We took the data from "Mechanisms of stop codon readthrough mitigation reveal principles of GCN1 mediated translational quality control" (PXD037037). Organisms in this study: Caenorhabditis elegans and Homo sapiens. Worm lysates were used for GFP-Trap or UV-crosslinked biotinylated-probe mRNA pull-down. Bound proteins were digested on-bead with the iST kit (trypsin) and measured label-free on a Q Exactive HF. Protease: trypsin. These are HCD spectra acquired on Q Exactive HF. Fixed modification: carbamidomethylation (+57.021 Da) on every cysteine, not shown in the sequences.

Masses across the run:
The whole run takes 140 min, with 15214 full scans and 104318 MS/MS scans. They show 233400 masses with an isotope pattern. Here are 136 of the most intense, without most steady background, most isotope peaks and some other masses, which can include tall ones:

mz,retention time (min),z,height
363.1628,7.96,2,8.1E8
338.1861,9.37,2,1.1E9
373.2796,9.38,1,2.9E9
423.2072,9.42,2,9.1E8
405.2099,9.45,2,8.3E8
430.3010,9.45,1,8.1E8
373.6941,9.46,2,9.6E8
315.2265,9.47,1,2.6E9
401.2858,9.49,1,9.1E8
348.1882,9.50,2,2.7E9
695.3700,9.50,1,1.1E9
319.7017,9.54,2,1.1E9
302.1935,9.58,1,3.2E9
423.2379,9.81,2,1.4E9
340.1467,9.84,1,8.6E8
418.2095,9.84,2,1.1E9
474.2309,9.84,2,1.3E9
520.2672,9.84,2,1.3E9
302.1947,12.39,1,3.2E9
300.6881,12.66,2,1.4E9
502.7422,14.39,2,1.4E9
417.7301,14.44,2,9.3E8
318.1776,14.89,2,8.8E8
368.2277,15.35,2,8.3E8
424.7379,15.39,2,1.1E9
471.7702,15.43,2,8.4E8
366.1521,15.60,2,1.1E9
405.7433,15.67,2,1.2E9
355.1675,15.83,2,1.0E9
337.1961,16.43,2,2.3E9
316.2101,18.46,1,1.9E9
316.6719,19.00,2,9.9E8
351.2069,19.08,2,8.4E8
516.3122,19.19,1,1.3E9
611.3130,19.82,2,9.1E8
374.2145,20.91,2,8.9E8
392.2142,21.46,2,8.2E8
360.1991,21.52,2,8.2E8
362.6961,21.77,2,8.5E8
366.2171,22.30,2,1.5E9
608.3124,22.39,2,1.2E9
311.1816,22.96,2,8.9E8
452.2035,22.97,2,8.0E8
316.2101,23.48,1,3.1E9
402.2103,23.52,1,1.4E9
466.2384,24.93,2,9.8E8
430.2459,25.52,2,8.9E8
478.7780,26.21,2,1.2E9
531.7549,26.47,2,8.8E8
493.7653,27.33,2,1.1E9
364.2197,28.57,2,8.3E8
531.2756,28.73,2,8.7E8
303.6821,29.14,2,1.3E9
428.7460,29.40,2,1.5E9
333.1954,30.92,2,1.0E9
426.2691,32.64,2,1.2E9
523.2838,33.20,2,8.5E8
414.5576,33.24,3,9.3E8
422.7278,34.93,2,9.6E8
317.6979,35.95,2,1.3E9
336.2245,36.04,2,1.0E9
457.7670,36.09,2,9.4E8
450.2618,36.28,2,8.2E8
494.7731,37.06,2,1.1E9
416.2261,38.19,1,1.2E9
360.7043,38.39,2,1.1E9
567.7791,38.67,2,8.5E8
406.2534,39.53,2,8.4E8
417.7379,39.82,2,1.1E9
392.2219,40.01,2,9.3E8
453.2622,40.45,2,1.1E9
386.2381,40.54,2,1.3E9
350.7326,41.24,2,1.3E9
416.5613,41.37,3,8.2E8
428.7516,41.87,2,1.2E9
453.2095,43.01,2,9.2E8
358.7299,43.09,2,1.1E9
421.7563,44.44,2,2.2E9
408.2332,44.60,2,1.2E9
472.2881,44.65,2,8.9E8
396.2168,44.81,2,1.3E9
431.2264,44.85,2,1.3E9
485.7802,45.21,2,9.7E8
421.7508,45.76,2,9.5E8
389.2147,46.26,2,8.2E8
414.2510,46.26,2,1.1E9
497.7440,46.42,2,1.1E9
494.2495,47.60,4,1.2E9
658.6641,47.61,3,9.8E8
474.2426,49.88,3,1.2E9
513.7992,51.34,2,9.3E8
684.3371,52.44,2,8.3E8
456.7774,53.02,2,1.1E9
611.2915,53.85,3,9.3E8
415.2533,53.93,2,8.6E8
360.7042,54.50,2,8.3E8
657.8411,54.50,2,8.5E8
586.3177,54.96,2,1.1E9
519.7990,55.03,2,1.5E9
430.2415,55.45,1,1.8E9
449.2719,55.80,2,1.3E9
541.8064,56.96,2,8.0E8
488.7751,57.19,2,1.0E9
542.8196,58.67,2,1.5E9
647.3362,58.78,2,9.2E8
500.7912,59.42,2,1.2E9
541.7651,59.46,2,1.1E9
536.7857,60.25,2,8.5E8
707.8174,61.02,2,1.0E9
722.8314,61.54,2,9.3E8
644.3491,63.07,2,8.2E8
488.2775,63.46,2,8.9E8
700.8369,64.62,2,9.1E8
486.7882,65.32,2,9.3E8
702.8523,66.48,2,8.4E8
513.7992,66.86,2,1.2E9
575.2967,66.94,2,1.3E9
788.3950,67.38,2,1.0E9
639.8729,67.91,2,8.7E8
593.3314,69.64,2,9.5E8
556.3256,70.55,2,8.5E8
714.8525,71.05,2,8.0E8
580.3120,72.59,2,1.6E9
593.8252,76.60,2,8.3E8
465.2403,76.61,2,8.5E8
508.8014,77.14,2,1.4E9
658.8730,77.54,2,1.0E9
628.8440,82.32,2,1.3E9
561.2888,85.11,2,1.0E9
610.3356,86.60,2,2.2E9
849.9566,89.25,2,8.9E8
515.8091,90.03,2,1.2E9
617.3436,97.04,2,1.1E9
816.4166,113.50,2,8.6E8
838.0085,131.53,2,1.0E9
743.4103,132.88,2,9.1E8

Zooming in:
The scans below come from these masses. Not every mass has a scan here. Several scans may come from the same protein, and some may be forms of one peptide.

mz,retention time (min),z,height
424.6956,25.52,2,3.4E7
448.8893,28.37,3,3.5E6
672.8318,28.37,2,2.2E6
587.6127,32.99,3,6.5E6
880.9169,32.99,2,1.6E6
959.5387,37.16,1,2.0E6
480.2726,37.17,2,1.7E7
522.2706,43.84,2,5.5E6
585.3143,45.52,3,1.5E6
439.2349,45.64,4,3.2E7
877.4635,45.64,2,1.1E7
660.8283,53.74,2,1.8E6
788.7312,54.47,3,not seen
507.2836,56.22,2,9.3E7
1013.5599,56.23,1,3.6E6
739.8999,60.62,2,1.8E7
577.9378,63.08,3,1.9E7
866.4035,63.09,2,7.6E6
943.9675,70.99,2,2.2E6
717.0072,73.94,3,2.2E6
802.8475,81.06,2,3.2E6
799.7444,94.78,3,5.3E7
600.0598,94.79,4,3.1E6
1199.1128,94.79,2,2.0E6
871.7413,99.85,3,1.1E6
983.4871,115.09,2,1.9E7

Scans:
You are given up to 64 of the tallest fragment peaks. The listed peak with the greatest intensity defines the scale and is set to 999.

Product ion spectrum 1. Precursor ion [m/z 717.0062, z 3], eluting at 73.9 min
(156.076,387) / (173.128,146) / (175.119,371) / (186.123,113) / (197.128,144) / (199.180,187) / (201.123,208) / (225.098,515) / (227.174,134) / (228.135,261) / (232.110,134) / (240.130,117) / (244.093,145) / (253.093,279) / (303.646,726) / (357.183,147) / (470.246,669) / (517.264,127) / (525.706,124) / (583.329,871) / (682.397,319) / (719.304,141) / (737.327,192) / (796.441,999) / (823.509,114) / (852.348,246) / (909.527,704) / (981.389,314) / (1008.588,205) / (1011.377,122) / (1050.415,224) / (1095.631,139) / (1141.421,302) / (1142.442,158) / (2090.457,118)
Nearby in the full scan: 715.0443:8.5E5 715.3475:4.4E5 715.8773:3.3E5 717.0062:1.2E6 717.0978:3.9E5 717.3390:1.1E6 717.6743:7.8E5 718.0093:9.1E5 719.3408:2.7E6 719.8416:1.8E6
Best match: N(+0.98)HIENQDECVLNVISHAR
P(correct): 95%
Fragment assignments: internal IS-CO at 173.128; y(1) at 175.119; internal IS at 201.123; a(2) at 225.098; internal LN at 228.135; internal EN at 244.093; b(2) at 253.093; y(4) at 470.246; y(5) at 583.329; y(6) at 682.397; b(6)-H2O at 719.304; b(6) at 737.327; y(7) at 796.441; b(7) at 852.348; y(8) at 909.527; b(8) at 981.389; y(9) at 1008.588; b(9) at 1141.421

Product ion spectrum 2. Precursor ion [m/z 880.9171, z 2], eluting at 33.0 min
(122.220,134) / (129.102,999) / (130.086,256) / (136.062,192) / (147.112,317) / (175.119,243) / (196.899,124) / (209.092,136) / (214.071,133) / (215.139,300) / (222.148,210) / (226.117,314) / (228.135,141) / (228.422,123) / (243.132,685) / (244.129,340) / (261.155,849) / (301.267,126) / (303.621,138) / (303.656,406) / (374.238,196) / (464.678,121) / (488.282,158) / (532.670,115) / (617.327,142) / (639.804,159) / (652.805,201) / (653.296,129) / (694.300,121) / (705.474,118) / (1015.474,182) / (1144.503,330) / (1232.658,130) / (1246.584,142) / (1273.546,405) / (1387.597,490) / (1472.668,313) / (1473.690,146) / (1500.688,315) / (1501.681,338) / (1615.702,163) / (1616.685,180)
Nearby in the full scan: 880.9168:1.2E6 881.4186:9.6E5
Best match: LEVN(+0.98)GRESEEENLNK
P(correct): 90%
Fragment assignments: y(1)-H2O at 129.102; y(1)-NH3 at 130.086; y(1) at 147.112; a(2) at 215.139; internal NL at 228.135; b(2) at 243.132; y(2)-NH3 at 244.129; y(2) at 261.155; y(3) at 374.238; y(4) at 488.282; y(5) at 617.327; y(11)²⁺ at 652.805; b(12)²⁺ at 694.300; b(9) at 1015.474; b(10) at 1144.503; b(11) at 1273.546; b(12) at 1387.597; b(13) at 1500.688; y(13)-NH3 at 1501.681

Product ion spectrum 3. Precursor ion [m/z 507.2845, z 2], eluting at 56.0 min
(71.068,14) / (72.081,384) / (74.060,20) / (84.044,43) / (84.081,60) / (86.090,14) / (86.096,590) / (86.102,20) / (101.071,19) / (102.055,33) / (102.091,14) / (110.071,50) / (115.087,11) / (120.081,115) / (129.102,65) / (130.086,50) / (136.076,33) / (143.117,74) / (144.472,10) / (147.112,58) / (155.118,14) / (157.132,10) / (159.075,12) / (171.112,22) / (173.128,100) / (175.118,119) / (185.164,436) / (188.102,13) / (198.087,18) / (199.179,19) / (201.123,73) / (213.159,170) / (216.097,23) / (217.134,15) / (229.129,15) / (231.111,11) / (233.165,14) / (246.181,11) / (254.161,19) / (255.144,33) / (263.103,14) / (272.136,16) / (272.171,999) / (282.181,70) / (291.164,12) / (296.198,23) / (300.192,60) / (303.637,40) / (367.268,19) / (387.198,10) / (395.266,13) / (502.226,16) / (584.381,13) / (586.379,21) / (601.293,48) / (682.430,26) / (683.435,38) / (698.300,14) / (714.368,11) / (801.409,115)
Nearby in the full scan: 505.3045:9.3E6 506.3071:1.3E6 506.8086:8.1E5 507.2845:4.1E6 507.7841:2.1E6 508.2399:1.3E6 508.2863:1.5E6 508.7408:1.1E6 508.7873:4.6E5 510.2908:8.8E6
Best match: VLSLVDDPR
P(correct): 99%
Fragment assignments: Imm-V at 72.081; Imm-L/I at 86.096; internal LS-CO at 173.128; y(1) at 175.118; a(2) at 185.164; internal LS at 201.123; b(2) at 213.159; y(2)-H2O at 254.161; y(2)-NH3 at 255.144; y(2) at 272.171; b(3)-H2O at 282.181; b(3) at 300.192; y(3) at 387.198; b(4)-H2O at 395.266; y(4) at 502.226; y(5) at 601.293; y(7) at 801.409

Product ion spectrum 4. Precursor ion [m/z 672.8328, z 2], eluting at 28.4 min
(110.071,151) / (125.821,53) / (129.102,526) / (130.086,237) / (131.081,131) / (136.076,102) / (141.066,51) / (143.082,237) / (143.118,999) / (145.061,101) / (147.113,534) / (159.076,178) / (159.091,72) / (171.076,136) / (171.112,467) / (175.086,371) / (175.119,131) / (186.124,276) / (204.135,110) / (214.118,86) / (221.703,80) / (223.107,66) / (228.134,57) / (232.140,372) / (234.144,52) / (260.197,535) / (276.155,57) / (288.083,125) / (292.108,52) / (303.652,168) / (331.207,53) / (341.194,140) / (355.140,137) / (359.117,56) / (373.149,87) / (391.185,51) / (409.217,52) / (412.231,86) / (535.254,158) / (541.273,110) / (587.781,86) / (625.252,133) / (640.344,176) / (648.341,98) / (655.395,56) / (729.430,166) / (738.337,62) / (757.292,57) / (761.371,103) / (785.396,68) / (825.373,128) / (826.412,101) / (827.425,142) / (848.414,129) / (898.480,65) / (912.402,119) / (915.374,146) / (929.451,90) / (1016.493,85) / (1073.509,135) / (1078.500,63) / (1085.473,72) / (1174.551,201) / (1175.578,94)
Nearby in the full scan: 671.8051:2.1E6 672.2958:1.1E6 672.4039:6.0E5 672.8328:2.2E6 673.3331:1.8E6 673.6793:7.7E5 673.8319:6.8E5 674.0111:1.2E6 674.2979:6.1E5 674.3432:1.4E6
Best match: AVTGSGSHLCDLK
P(correct): 99%
Fragment assignments: Imm-H at 110.071; y(1)-H2O at 129.102; y(1)-NH3 at 130.086; a(2) at 143.118; y(1) at 147.113; b(2) at 171.112; y(2) at 260.197; y(4) at 535.254; y(11)²⁺ at 587.781; y(5) at 648.341; y(6) at 785.396; y(8) at 929.451; y(10) at 1073.509; b(11) at 1085.473; y(11) at 1174.551

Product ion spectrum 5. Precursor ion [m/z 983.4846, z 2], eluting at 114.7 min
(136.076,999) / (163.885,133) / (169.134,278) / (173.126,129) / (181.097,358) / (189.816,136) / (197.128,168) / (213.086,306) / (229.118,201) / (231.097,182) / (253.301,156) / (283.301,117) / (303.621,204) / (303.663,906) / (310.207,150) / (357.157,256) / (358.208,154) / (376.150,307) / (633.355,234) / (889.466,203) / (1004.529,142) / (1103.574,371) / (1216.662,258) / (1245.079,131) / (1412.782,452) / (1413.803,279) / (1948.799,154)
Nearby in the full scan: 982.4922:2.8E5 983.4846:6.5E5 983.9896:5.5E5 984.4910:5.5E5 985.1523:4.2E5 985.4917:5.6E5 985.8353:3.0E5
Best match: ETYCPVIVDN(+0.98)LIQLCK
P(correct): 65%
Runners-up: ETYCPVIVDNLIQ(+0.98)LCK - 20%; other - 15%
Positional isomers that this scan does not fully resolve.
Fragment assignments, assuming the first: Imm-Y at 136.076; internal PV-CO at 169.134; internal PV at 197.128; b(2)-H2O at 213.086; internal N(+0.98)L at 229.118; b(2) at 231.097; internal CPV at 357.157; b(3)-H2O at 376.150; y(7) at 889.466; y(9) at 1103.574; y(10) at 1216.662; y(12) at 1412.782

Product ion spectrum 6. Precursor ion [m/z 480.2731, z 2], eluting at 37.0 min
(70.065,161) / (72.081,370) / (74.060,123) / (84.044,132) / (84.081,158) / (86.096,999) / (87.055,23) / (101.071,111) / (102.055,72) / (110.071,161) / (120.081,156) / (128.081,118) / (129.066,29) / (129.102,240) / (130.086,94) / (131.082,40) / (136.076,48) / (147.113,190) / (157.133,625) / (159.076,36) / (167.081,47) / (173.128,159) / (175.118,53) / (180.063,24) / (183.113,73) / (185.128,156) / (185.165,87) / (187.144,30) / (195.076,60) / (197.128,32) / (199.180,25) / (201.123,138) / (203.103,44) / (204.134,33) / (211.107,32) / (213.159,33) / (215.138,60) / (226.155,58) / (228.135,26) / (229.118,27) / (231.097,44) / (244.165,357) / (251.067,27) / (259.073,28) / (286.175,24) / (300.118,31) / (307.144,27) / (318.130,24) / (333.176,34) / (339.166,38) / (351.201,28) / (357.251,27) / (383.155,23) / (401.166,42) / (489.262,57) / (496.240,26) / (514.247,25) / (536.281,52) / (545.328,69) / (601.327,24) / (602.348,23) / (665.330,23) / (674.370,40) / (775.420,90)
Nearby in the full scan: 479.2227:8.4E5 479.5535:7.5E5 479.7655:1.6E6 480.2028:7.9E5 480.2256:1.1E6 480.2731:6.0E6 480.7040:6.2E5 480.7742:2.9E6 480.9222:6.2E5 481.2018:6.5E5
Best match: ALTESTLPK
P(correct): 99%
Fragment assignments: Imm-P at 70.065; Imm-T at 74.060; Imm-E-H2O at 84.044; Imm-K-NH3 at 84.081; Imm-L/I at 86.096; Imm-E at 102.055; y(1)-H2O at 129.102; y(1)-NH3 at 130.086; y(1) at 147.113; a(2) at 157.133; b(2) at 185.128; internal LT-CO at 187.144; internal LT-H2O at 197.128; internal TE-CO at 203.103; internal LT at 215.138; y(2)-H2O at 226.155; internal TE at 231.097; y(2) at 244.165; b(3) at 286.175; internal TES-H2O at 300.118; internal TES at 318.130; y(3) at 357.251; y(5) at 545.328; y(6) at 674.370; y(7) at 775.420

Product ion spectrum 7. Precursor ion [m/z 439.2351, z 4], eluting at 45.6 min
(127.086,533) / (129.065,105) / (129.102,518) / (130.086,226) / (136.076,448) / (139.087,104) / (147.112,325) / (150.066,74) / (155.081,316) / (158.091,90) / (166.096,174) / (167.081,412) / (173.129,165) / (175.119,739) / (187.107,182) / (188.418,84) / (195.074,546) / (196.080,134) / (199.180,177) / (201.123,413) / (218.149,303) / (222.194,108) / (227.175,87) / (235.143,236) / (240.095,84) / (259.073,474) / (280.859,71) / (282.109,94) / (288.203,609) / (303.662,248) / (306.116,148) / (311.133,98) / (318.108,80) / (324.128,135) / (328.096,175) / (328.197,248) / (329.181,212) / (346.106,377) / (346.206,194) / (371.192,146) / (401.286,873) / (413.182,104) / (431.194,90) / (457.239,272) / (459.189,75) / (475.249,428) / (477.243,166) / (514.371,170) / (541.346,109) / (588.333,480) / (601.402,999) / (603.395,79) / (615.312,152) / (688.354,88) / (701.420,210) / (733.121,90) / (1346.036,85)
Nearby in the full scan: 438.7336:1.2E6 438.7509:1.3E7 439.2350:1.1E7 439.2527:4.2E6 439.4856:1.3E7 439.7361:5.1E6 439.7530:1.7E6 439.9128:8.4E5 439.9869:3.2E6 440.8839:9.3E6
Best match: GPEGHPLHEVLLEQAK
P(correct): 99%
Fragment assignments: a(2) at 127.086; y(1)-H2O at 129.102; y(1)-NH3 at 130.086; y(1) at 147.112; b(2) at 155.081; y(2)-NH3 at 201.123; y(2) at 218.149; internal EGH-H2O at 306.116; internal EGH at 324.128; y(3)-H2O at 328.197; y(3)-NH3 at 329.181; y(3) at 346.206; internal LEQ at 371.192; y(4)-H2O at 457.239; y(4) at 475.249; internal PLHE at 477.243; y(5) at 588.333; y(6) at 701.420

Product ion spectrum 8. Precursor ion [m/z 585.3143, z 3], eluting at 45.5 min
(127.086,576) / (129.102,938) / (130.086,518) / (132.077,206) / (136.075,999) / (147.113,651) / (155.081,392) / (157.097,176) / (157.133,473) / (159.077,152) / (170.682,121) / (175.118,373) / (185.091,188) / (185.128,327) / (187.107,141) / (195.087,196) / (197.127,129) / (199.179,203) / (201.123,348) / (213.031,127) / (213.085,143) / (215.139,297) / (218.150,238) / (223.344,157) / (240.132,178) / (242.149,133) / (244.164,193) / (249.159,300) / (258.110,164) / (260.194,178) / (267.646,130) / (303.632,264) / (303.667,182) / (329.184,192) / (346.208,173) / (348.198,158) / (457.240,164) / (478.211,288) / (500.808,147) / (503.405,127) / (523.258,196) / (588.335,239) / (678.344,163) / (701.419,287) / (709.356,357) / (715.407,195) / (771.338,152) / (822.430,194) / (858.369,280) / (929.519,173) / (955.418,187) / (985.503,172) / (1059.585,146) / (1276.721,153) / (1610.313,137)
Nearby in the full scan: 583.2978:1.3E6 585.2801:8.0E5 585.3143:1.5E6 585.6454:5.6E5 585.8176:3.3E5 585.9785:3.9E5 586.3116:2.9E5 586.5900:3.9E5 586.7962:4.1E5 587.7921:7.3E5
The same neutral mass as scan 7, in a different charge state and at about the same time. Shared peaks include scan 7's b(2), y(1), y(2), y(3), y(5) and y(6).
Best match: GPEGHPLHEVLLEQAK
P(correct): 90%
Fragment assignments: a(2) at 127.086; y(1)-H2O at 129.102; y(1)-NH3 at 130.086; y(1) at 147.113; b(2) at 155.081; y(2)-NH3 at 201.123; y(2) at 218.150; y(3)-NH3 at 329.184; y(3) at 346.208; y(4)-H2O at 457.240; y(5) at 588.335; y(6) at 701.419; y(11) at 1276.721

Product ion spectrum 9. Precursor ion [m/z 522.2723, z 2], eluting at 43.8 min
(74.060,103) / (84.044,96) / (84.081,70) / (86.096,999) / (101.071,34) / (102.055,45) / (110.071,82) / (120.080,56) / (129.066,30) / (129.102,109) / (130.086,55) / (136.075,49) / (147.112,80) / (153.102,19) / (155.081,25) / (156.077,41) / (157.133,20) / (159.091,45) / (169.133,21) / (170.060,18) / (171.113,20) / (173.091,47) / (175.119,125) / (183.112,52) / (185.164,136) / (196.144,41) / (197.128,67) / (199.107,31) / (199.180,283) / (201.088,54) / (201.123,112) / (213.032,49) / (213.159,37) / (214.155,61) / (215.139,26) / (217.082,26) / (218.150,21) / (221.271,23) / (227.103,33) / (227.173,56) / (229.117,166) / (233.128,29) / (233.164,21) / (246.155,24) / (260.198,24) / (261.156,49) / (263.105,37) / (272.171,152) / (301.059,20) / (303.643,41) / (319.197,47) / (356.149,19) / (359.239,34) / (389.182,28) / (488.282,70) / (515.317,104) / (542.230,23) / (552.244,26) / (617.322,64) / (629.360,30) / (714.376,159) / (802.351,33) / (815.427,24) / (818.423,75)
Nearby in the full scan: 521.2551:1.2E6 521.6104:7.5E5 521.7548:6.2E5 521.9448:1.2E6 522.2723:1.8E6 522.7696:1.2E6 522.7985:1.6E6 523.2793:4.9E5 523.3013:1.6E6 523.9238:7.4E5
Best match: LDTPEEIAR
P(correct): 99%
Fragment assignments: Imm-T at 74.060; Imm-E-H2O at 84.044; Imm-L/I at 86.096; Imm-E at 102.055; y(1) at 175.119; a(2) at 201.123; b(2) at 229.117; y(2) at 246.155; y(3) at 359.239; y(4) at 488.282; y(5) at 617.322; y(6) at 714.376; y(7) at 815.427

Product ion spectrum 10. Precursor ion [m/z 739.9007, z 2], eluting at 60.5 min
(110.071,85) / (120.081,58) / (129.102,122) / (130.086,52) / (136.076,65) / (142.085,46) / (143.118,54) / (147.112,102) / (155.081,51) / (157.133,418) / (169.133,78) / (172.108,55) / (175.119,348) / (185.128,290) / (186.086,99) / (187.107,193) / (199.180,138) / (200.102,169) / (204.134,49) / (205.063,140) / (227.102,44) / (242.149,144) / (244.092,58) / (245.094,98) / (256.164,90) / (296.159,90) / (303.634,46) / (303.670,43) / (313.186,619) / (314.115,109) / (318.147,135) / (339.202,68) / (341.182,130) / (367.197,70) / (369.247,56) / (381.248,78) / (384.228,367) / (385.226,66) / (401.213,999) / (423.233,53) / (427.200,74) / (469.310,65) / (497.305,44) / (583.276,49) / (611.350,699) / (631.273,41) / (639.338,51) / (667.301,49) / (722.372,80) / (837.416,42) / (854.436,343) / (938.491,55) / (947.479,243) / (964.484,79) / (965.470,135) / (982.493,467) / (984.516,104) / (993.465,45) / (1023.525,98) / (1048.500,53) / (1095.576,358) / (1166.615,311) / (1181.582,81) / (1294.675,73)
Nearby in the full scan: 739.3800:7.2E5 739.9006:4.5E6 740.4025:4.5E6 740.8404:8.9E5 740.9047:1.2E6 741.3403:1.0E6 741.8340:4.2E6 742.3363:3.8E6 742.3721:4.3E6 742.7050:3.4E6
Best match: ALQALQNEPIPER
P(correct): 99%
Fragment assignments: a(2) at 157.133; internal QA-CO at 172.108; y(1) at 175.119; b(2) at 185.128; internal QA at 200.102; internal EP at 227.102; internal LQ at 242.149; internal NE at 244.092; b(3)-NH3 at 296.159; b(3) at 313.186; b(4)-NH3 at 367.197; y(3) at 401.213; a(5) at 469.310; b(5) at 497.305; y(5) at 611.350; y(7)-NH3 at 837.416; y(7) at 854.436; y(8)-H2O at 964.484; y(8)-NH3 at 965.470; y(8) at 982.493; y(9) at 1095.576; y(10) at 1166.615; y(11) at 1294.675

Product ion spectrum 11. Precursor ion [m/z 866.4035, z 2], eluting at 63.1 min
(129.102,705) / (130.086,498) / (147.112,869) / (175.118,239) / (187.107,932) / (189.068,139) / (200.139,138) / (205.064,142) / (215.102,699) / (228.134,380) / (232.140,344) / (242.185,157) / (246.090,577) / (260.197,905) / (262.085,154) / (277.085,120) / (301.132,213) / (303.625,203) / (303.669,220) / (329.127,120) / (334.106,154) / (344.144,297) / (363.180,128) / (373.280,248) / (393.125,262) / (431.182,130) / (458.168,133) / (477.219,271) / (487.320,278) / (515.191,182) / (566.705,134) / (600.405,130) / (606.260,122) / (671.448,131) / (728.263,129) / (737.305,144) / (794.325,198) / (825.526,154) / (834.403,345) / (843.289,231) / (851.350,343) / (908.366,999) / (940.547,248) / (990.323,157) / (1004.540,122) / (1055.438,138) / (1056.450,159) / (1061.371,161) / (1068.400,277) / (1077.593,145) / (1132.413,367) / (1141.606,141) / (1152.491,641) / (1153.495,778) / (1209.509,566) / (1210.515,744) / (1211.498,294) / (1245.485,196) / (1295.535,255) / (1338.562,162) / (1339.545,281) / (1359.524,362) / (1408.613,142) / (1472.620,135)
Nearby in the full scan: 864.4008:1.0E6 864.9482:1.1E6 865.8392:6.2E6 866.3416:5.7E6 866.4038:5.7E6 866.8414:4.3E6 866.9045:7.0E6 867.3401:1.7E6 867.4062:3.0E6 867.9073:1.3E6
Best match: DVESCHDM(+15.99)AALNILK
P(correct): 99%
Fragment assignments: y(1)-H2O at 129.102; y(1)-NH3 at 130.086; y(1) at 147.112; a(2) at 187.107; b(2) at 215.102; y(2)-H2O at 242.185; y(2) at 260.197; internal DM(+15.99)A at 334.106; b(3) at 344.144; y(3) at 373.280; b(4) at 431.182; y(4) at 487.320; b(10)²⁺ at 566.705; y(5) at 600.405; y(6) at 671.448; b(6) at 728.263; p-CH4SO²⁺ at 834.403; b(7) at 843.289; y(9)-CH4SO at 940.547; b(8) at 990.323; y(9) at 1004.540; b(9) at 1061.371; b(10)-CH4SO at 1068.400; b(10) at 1132.413; y(10) at 1141.606; b(11) at 1245.485; b(12)-CH4SO at 1295.535; b(12) at 1359.524; b(13)-CH4SO at 1408.613; b(13) at 1472.620
Probably mixed in: MGGM(+15.99)EGPFGGGMENMGR, 2+, precursor 865.84. Ions: y(1) at 175.118; b(2) at 189.068; y(2) at 232.140; b(3) at 246.090; y(3) at 363.180; b(4) at 393.125; y(4) at 477.219; y(6) at 737.305; y(7) at 794.325; y(8) at 851.350; y(9) at 908.366; y(10) at 1055.438; y(11) at 1152.491; y(12) at 1209.509

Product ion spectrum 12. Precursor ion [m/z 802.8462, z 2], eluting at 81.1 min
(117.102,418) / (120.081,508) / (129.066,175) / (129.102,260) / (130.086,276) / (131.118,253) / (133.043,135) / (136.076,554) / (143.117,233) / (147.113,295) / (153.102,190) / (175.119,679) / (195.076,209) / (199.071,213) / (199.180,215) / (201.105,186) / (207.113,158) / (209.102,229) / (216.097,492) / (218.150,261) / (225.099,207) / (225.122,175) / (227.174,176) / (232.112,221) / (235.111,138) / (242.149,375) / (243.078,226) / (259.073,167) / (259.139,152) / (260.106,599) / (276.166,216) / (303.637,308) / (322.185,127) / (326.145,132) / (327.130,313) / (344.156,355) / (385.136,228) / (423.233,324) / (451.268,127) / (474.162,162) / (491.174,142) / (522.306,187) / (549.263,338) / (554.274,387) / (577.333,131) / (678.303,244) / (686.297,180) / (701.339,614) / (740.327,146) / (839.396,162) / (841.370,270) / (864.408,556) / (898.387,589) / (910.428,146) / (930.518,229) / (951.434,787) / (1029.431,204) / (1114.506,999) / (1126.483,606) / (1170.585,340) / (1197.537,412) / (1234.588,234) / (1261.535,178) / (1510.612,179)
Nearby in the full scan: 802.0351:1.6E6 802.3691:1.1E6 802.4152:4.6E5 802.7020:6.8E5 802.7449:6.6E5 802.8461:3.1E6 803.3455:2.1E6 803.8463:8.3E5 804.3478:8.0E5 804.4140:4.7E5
Best match: TNQM(+15.99)YSYFMFTR
P(correct): 99%
Fragment assignments: Imm-F at 120.081; Imm-Y at 136.076; y(1) at 175.119; b(2)-NH3 at 199.071; b(2) at 216.097; y(2)-NH3 at 259.139; y(2) at 276.166; b(3)-H2O at 326.145; b(3)-NH3 at 327.130; b(3) at 344.156; y(3) at 423.233; b(4)-NH3 at 474.162; y(4) at 554.274; y(10)-H2O²⁺ at 686.297; y(5) at 701.339; y(6) at 864.408; y(7) at 951.434; y(8) at 1114.506; y(9)-CH4SO at 1197.537; y(9) at 1261.535

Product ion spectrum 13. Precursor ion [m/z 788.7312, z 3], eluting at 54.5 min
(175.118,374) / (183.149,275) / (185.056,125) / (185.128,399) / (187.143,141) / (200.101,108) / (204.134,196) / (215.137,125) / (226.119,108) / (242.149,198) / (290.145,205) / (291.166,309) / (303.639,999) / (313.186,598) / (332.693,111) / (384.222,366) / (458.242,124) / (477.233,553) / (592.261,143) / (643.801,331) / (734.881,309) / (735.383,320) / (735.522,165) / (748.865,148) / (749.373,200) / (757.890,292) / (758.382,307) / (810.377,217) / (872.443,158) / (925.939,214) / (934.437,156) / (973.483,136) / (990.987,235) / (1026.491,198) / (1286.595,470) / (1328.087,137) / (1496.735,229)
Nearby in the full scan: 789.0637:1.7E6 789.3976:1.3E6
Against scan 10, this peptide measures about 885.38 Da heavier. Shared peaks include that scan's b(2) and b(3). Moved by the same mass: scan 10's y(3) to 1286.595 (y(12) here), y(5) to 1496.735 (y(14) here).
Best match: ALQALQNEPIPERSPQN(+0.98)GESGK
P(correct): 90%
Fragment assignments: b(2) at 185.128; internal QA at 200.101; y(2) at 204.134; internal PQ at 226.119; internal LQ at 242.149; y(3) at 291.166; b(3) at 313.186; b(4) at 384.222; y(5) at 477.233; y(6) at 592.261; y(12)²⁺ at 643.801; y(14)²⁺ at 748.865; y(14)²⁺ M+1 at 749.373; y(17)-NH3²⁺ at 925.939; y(17)²⁺ at 934.437; y(18)²⁺ at 990.987; y(19)²⁺ at 1026.491; y(12) at 1286.595; y(14) at 1496.735

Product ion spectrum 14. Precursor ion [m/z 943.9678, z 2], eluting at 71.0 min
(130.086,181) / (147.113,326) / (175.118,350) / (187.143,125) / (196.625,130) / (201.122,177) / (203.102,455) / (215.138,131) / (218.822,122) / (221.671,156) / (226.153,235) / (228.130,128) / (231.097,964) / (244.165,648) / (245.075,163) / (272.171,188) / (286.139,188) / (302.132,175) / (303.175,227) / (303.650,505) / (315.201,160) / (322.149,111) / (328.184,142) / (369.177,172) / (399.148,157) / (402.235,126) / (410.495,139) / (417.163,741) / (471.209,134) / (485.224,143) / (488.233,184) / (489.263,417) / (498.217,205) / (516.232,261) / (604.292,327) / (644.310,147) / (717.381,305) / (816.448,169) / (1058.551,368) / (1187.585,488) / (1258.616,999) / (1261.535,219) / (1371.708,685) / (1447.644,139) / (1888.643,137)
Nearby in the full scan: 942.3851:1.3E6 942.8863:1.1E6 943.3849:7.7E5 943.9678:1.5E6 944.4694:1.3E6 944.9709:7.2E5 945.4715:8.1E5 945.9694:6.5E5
Best match: TEADVLAENQVLDSSAPK
P(correct): 99%
Fragment assignments: y(1)-NH3 at 130.086; y(1) at 147.113; a(2) at 203.102; y(2)-H2O at 226.153; b(2) at 231.097; y(2) at 244.165; internal ADV at 286.139; b(3) at 302.132; y(3) at 315.201; internal DVL at 328.184; b(4)-H2O at 399.148; y(4) at 402.235; b(4) at 417.163; a(5) at 488.233; y(5) at 489.263; b(5)-H2O at 498.217; b(5) at 516.232; y(6) at 604.292; y(7) at 717.381; y(8) at 816.448; y(10) at 1058.551; y(11) at 1187.585; y(12) at 1258.616; y(13) at 1371.708

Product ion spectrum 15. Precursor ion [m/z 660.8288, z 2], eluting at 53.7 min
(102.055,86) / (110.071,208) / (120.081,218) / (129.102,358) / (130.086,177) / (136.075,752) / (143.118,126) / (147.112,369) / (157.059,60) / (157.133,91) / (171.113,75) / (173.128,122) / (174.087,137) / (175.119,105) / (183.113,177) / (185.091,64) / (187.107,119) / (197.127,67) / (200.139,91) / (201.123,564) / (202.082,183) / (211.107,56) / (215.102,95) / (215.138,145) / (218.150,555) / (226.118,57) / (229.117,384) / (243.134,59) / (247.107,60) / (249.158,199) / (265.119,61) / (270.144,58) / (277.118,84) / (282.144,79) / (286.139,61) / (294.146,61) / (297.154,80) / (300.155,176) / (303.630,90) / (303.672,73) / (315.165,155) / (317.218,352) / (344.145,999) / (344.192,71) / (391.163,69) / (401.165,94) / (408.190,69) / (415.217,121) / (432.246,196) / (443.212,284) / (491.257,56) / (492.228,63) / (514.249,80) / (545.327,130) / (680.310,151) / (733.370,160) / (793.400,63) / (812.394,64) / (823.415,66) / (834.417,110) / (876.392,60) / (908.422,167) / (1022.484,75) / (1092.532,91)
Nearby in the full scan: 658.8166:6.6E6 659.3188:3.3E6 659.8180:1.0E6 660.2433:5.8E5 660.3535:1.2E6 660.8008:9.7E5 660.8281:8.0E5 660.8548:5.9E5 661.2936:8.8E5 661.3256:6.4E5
Best match: EVALDITSSEEK
P(correct): 99%
Fragment assignments: a(1) at 102.055; y(1)-H2O at 129.102; y(1)-NH3 at 130.086; y(1) at 147.112; a(2) at 201.123; b(2)-H2O at 211.107; b(2) at 229.117; b(3)-H2O at 282.144; b(3) at 300.155; y(4) at 492.228; y(6) at 680.310; y(7) at 793.400; y(8) at 908.422; y(10) at 1092.532

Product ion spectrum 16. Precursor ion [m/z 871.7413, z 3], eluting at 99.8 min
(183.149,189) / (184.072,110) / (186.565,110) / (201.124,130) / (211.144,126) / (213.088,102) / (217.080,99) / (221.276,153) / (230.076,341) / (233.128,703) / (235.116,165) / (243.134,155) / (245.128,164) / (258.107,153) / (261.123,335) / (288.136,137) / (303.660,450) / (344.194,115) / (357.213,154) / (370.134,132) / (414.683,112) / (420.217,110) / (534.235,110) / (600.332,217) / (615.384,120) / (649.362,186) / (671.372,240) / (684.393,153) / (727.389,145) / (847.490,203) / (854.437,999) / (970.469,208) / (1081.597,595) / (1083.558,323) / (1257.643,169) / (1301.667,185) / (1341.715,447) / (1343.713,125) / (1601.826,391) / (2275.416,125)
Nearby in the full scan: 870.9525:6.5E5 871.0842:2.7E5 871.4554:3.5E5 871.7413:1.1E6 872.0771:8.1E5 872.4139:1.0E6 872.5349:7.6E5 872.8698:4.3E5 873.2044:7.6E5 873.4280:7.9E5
Best match: NDTGFQEGYPYPYPHTLYLLD(-18.01)K
P(correct): 40%
Runners-up: other - 60%
Fragment assignments: b(2) at 230.076; y(3) at 357.213; b(4)-H2O at 370.134; y(11)²⁺ at 671.372; y(7) at 847.490; y(9) at 1081.597; y(11) at 1341.715; y(13) at 1601.826

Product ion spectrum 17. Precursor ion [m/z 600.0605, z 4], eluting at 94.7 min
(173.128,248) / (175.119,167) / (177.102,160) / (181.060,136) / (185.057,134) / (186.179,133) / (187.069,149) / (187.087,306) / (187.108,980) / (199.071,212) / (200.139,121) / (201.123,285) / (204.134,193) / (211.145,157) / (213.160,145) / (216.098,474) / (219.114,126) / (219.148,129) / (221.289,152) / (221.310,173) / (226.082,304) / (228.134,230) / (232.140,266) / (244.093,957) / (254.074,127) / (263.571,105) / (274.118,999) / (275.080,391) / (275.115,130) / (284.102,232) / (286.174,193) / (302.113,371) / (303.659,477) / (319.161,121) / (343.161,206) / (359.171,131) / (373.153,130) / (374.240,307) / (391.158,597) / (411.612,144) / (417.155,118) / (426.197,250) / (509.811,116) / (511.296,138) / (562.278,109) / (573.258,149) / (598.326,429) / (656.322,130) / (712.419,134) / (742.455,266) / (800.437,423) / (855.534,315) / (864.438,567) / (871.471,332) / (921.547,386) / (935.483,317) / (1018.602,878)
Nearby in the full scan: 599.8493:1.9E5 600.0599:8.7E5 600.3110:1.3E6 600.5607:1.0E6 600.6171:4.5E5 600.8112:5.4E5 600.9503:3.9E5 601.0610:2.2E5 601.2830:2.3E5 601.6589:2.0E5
Best match: NEFVSLINCSSQPPLISHGIGK
P(correct): 90%
Fragment assignments: y(2)-NH3 at 187.108; y(2) at 204.134; a(2) at 216.098; b(2)-H2O at 226.082; internal GIG at 228.134; b(2) at 244.093; b(3)-H2O at 373.153; y(4) at 374.240; b(3) at 391.158; y(10)²⁺ at 509.811; y(5) at 511.296; y(6) at 598.326; y(9) at 921.547; y(10) at 1018.602

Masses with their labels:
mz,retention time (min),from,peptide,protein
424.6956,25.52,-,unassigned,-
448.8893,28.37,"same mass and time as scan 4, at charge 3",AVTGSGSHLCDLK,NUFIP1
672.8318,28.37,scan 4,AVTGSGSHLCDLK,NUFIP1
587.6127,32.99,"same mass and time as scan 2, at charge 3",LEVN(+0.98)GRESEEENLNK,STAU1
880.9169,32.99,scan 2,LEVN(+0.98)GRESEEENLNK,STAU1
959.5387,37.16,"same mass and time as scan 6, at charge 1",ALTESTLPK,STAU2
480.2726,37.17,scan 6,ALTESTLPK,STAU2
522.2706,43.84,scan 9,LDTPEEIAR,NUFIP1
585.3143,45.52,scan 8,GPEGHPLHEVLLEQAK,NDUFAF1
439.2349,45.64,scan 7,GPEGHPLHEVLLEQAK,NDUFAF1
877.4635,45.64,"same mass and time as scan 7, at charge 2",GPEGHPLHEVLLEQAK,NDUFAF1
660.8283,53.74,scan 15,EVALDITSSEEK,NDUFAF1
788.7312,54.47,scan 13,ALQALQNEPIPERSPQN(+0.98)GESGK,STAU2
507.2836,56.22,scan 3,VLSLVDDPR,MRPL37
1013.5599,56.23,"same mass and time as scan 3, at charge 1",VLSLVDDPR,MRPL37
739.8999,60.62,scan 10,ALQALQNEPIPER,STAU2
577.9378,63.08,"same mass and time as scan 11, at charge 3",DVESCHDM(+15.99)AALNILK,STAU1
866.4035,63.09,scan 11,DVESCHDM(+15.99)AALNILK,STAU1
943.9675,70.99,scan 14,TEADVLAENQVLDSSAPK,NUFIP1
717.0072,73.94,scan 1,N(+0.98)HIENQDECVLNVISHAR,MRPL37
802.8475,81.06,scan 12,TNQM(+15.99)YSYFMFTR,NDUFAF1
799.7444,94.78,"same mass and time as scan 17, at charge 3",NEFVSLINCSSQPPLISHGIGK,STAU1
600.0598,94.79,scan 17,NEFVSLINCSSQPPLISHGIGK,STAU1
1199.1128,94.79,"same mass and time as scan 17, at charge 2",NEFVSLINCSSQPPLISHGIGK,STAU1
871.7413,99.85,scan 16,NDTGFQEGYPYPYPHTLYLLD(-18.01)K (only a guess),"MRPL37, if the peptide is right"
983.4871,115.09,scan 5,ETYCPVIVDN(+0.98)LIQLCK (site uncertain),MRPL37

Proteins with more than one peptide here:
- Scans 1, 3 and 5: 3 peptides of Large ribosomal subunit protein mL37 (MRPL37, Q9BZE1, Homo sapiens). These scans cover residues 136-162 and 174-189 of its 423 residues. Scan 16 may belong here too.
- Scans 2, 11 and 17: 3 peptides of Double-stranded RNA-binding protein Staufen homolog 1 (STAU1, O95793, Homo sapiens). These scans cover residues 169-183 and 515-551 of its 577 residues.
- Scans 4, 9 and 14: 3 peptides of FMR1-interacting protein NUFIP1 (NUFIP1, Q9UHK0, Homo sapiens). These scans cover residues 230-238, 308-320 and 385-402 of its 495 residues.
- Scans 6, 10 and 13: 3 peptides of Double-stranded RNA-binding protein Staufen homolog 2 (STAU2, Q9NUL3, Homo sapiens). These scans cover residues 69-77 and 175-196 of its 570 residues.
- Scans 7, 8, 12 and 15: 3 peptides of Complex I intermediate-associated protein 30, mitochondrial (NDUFAF1, Q9Y375, Homo sapiens). These scans cover residues 66-77, 107-122 and 233-244 of its 327 residues.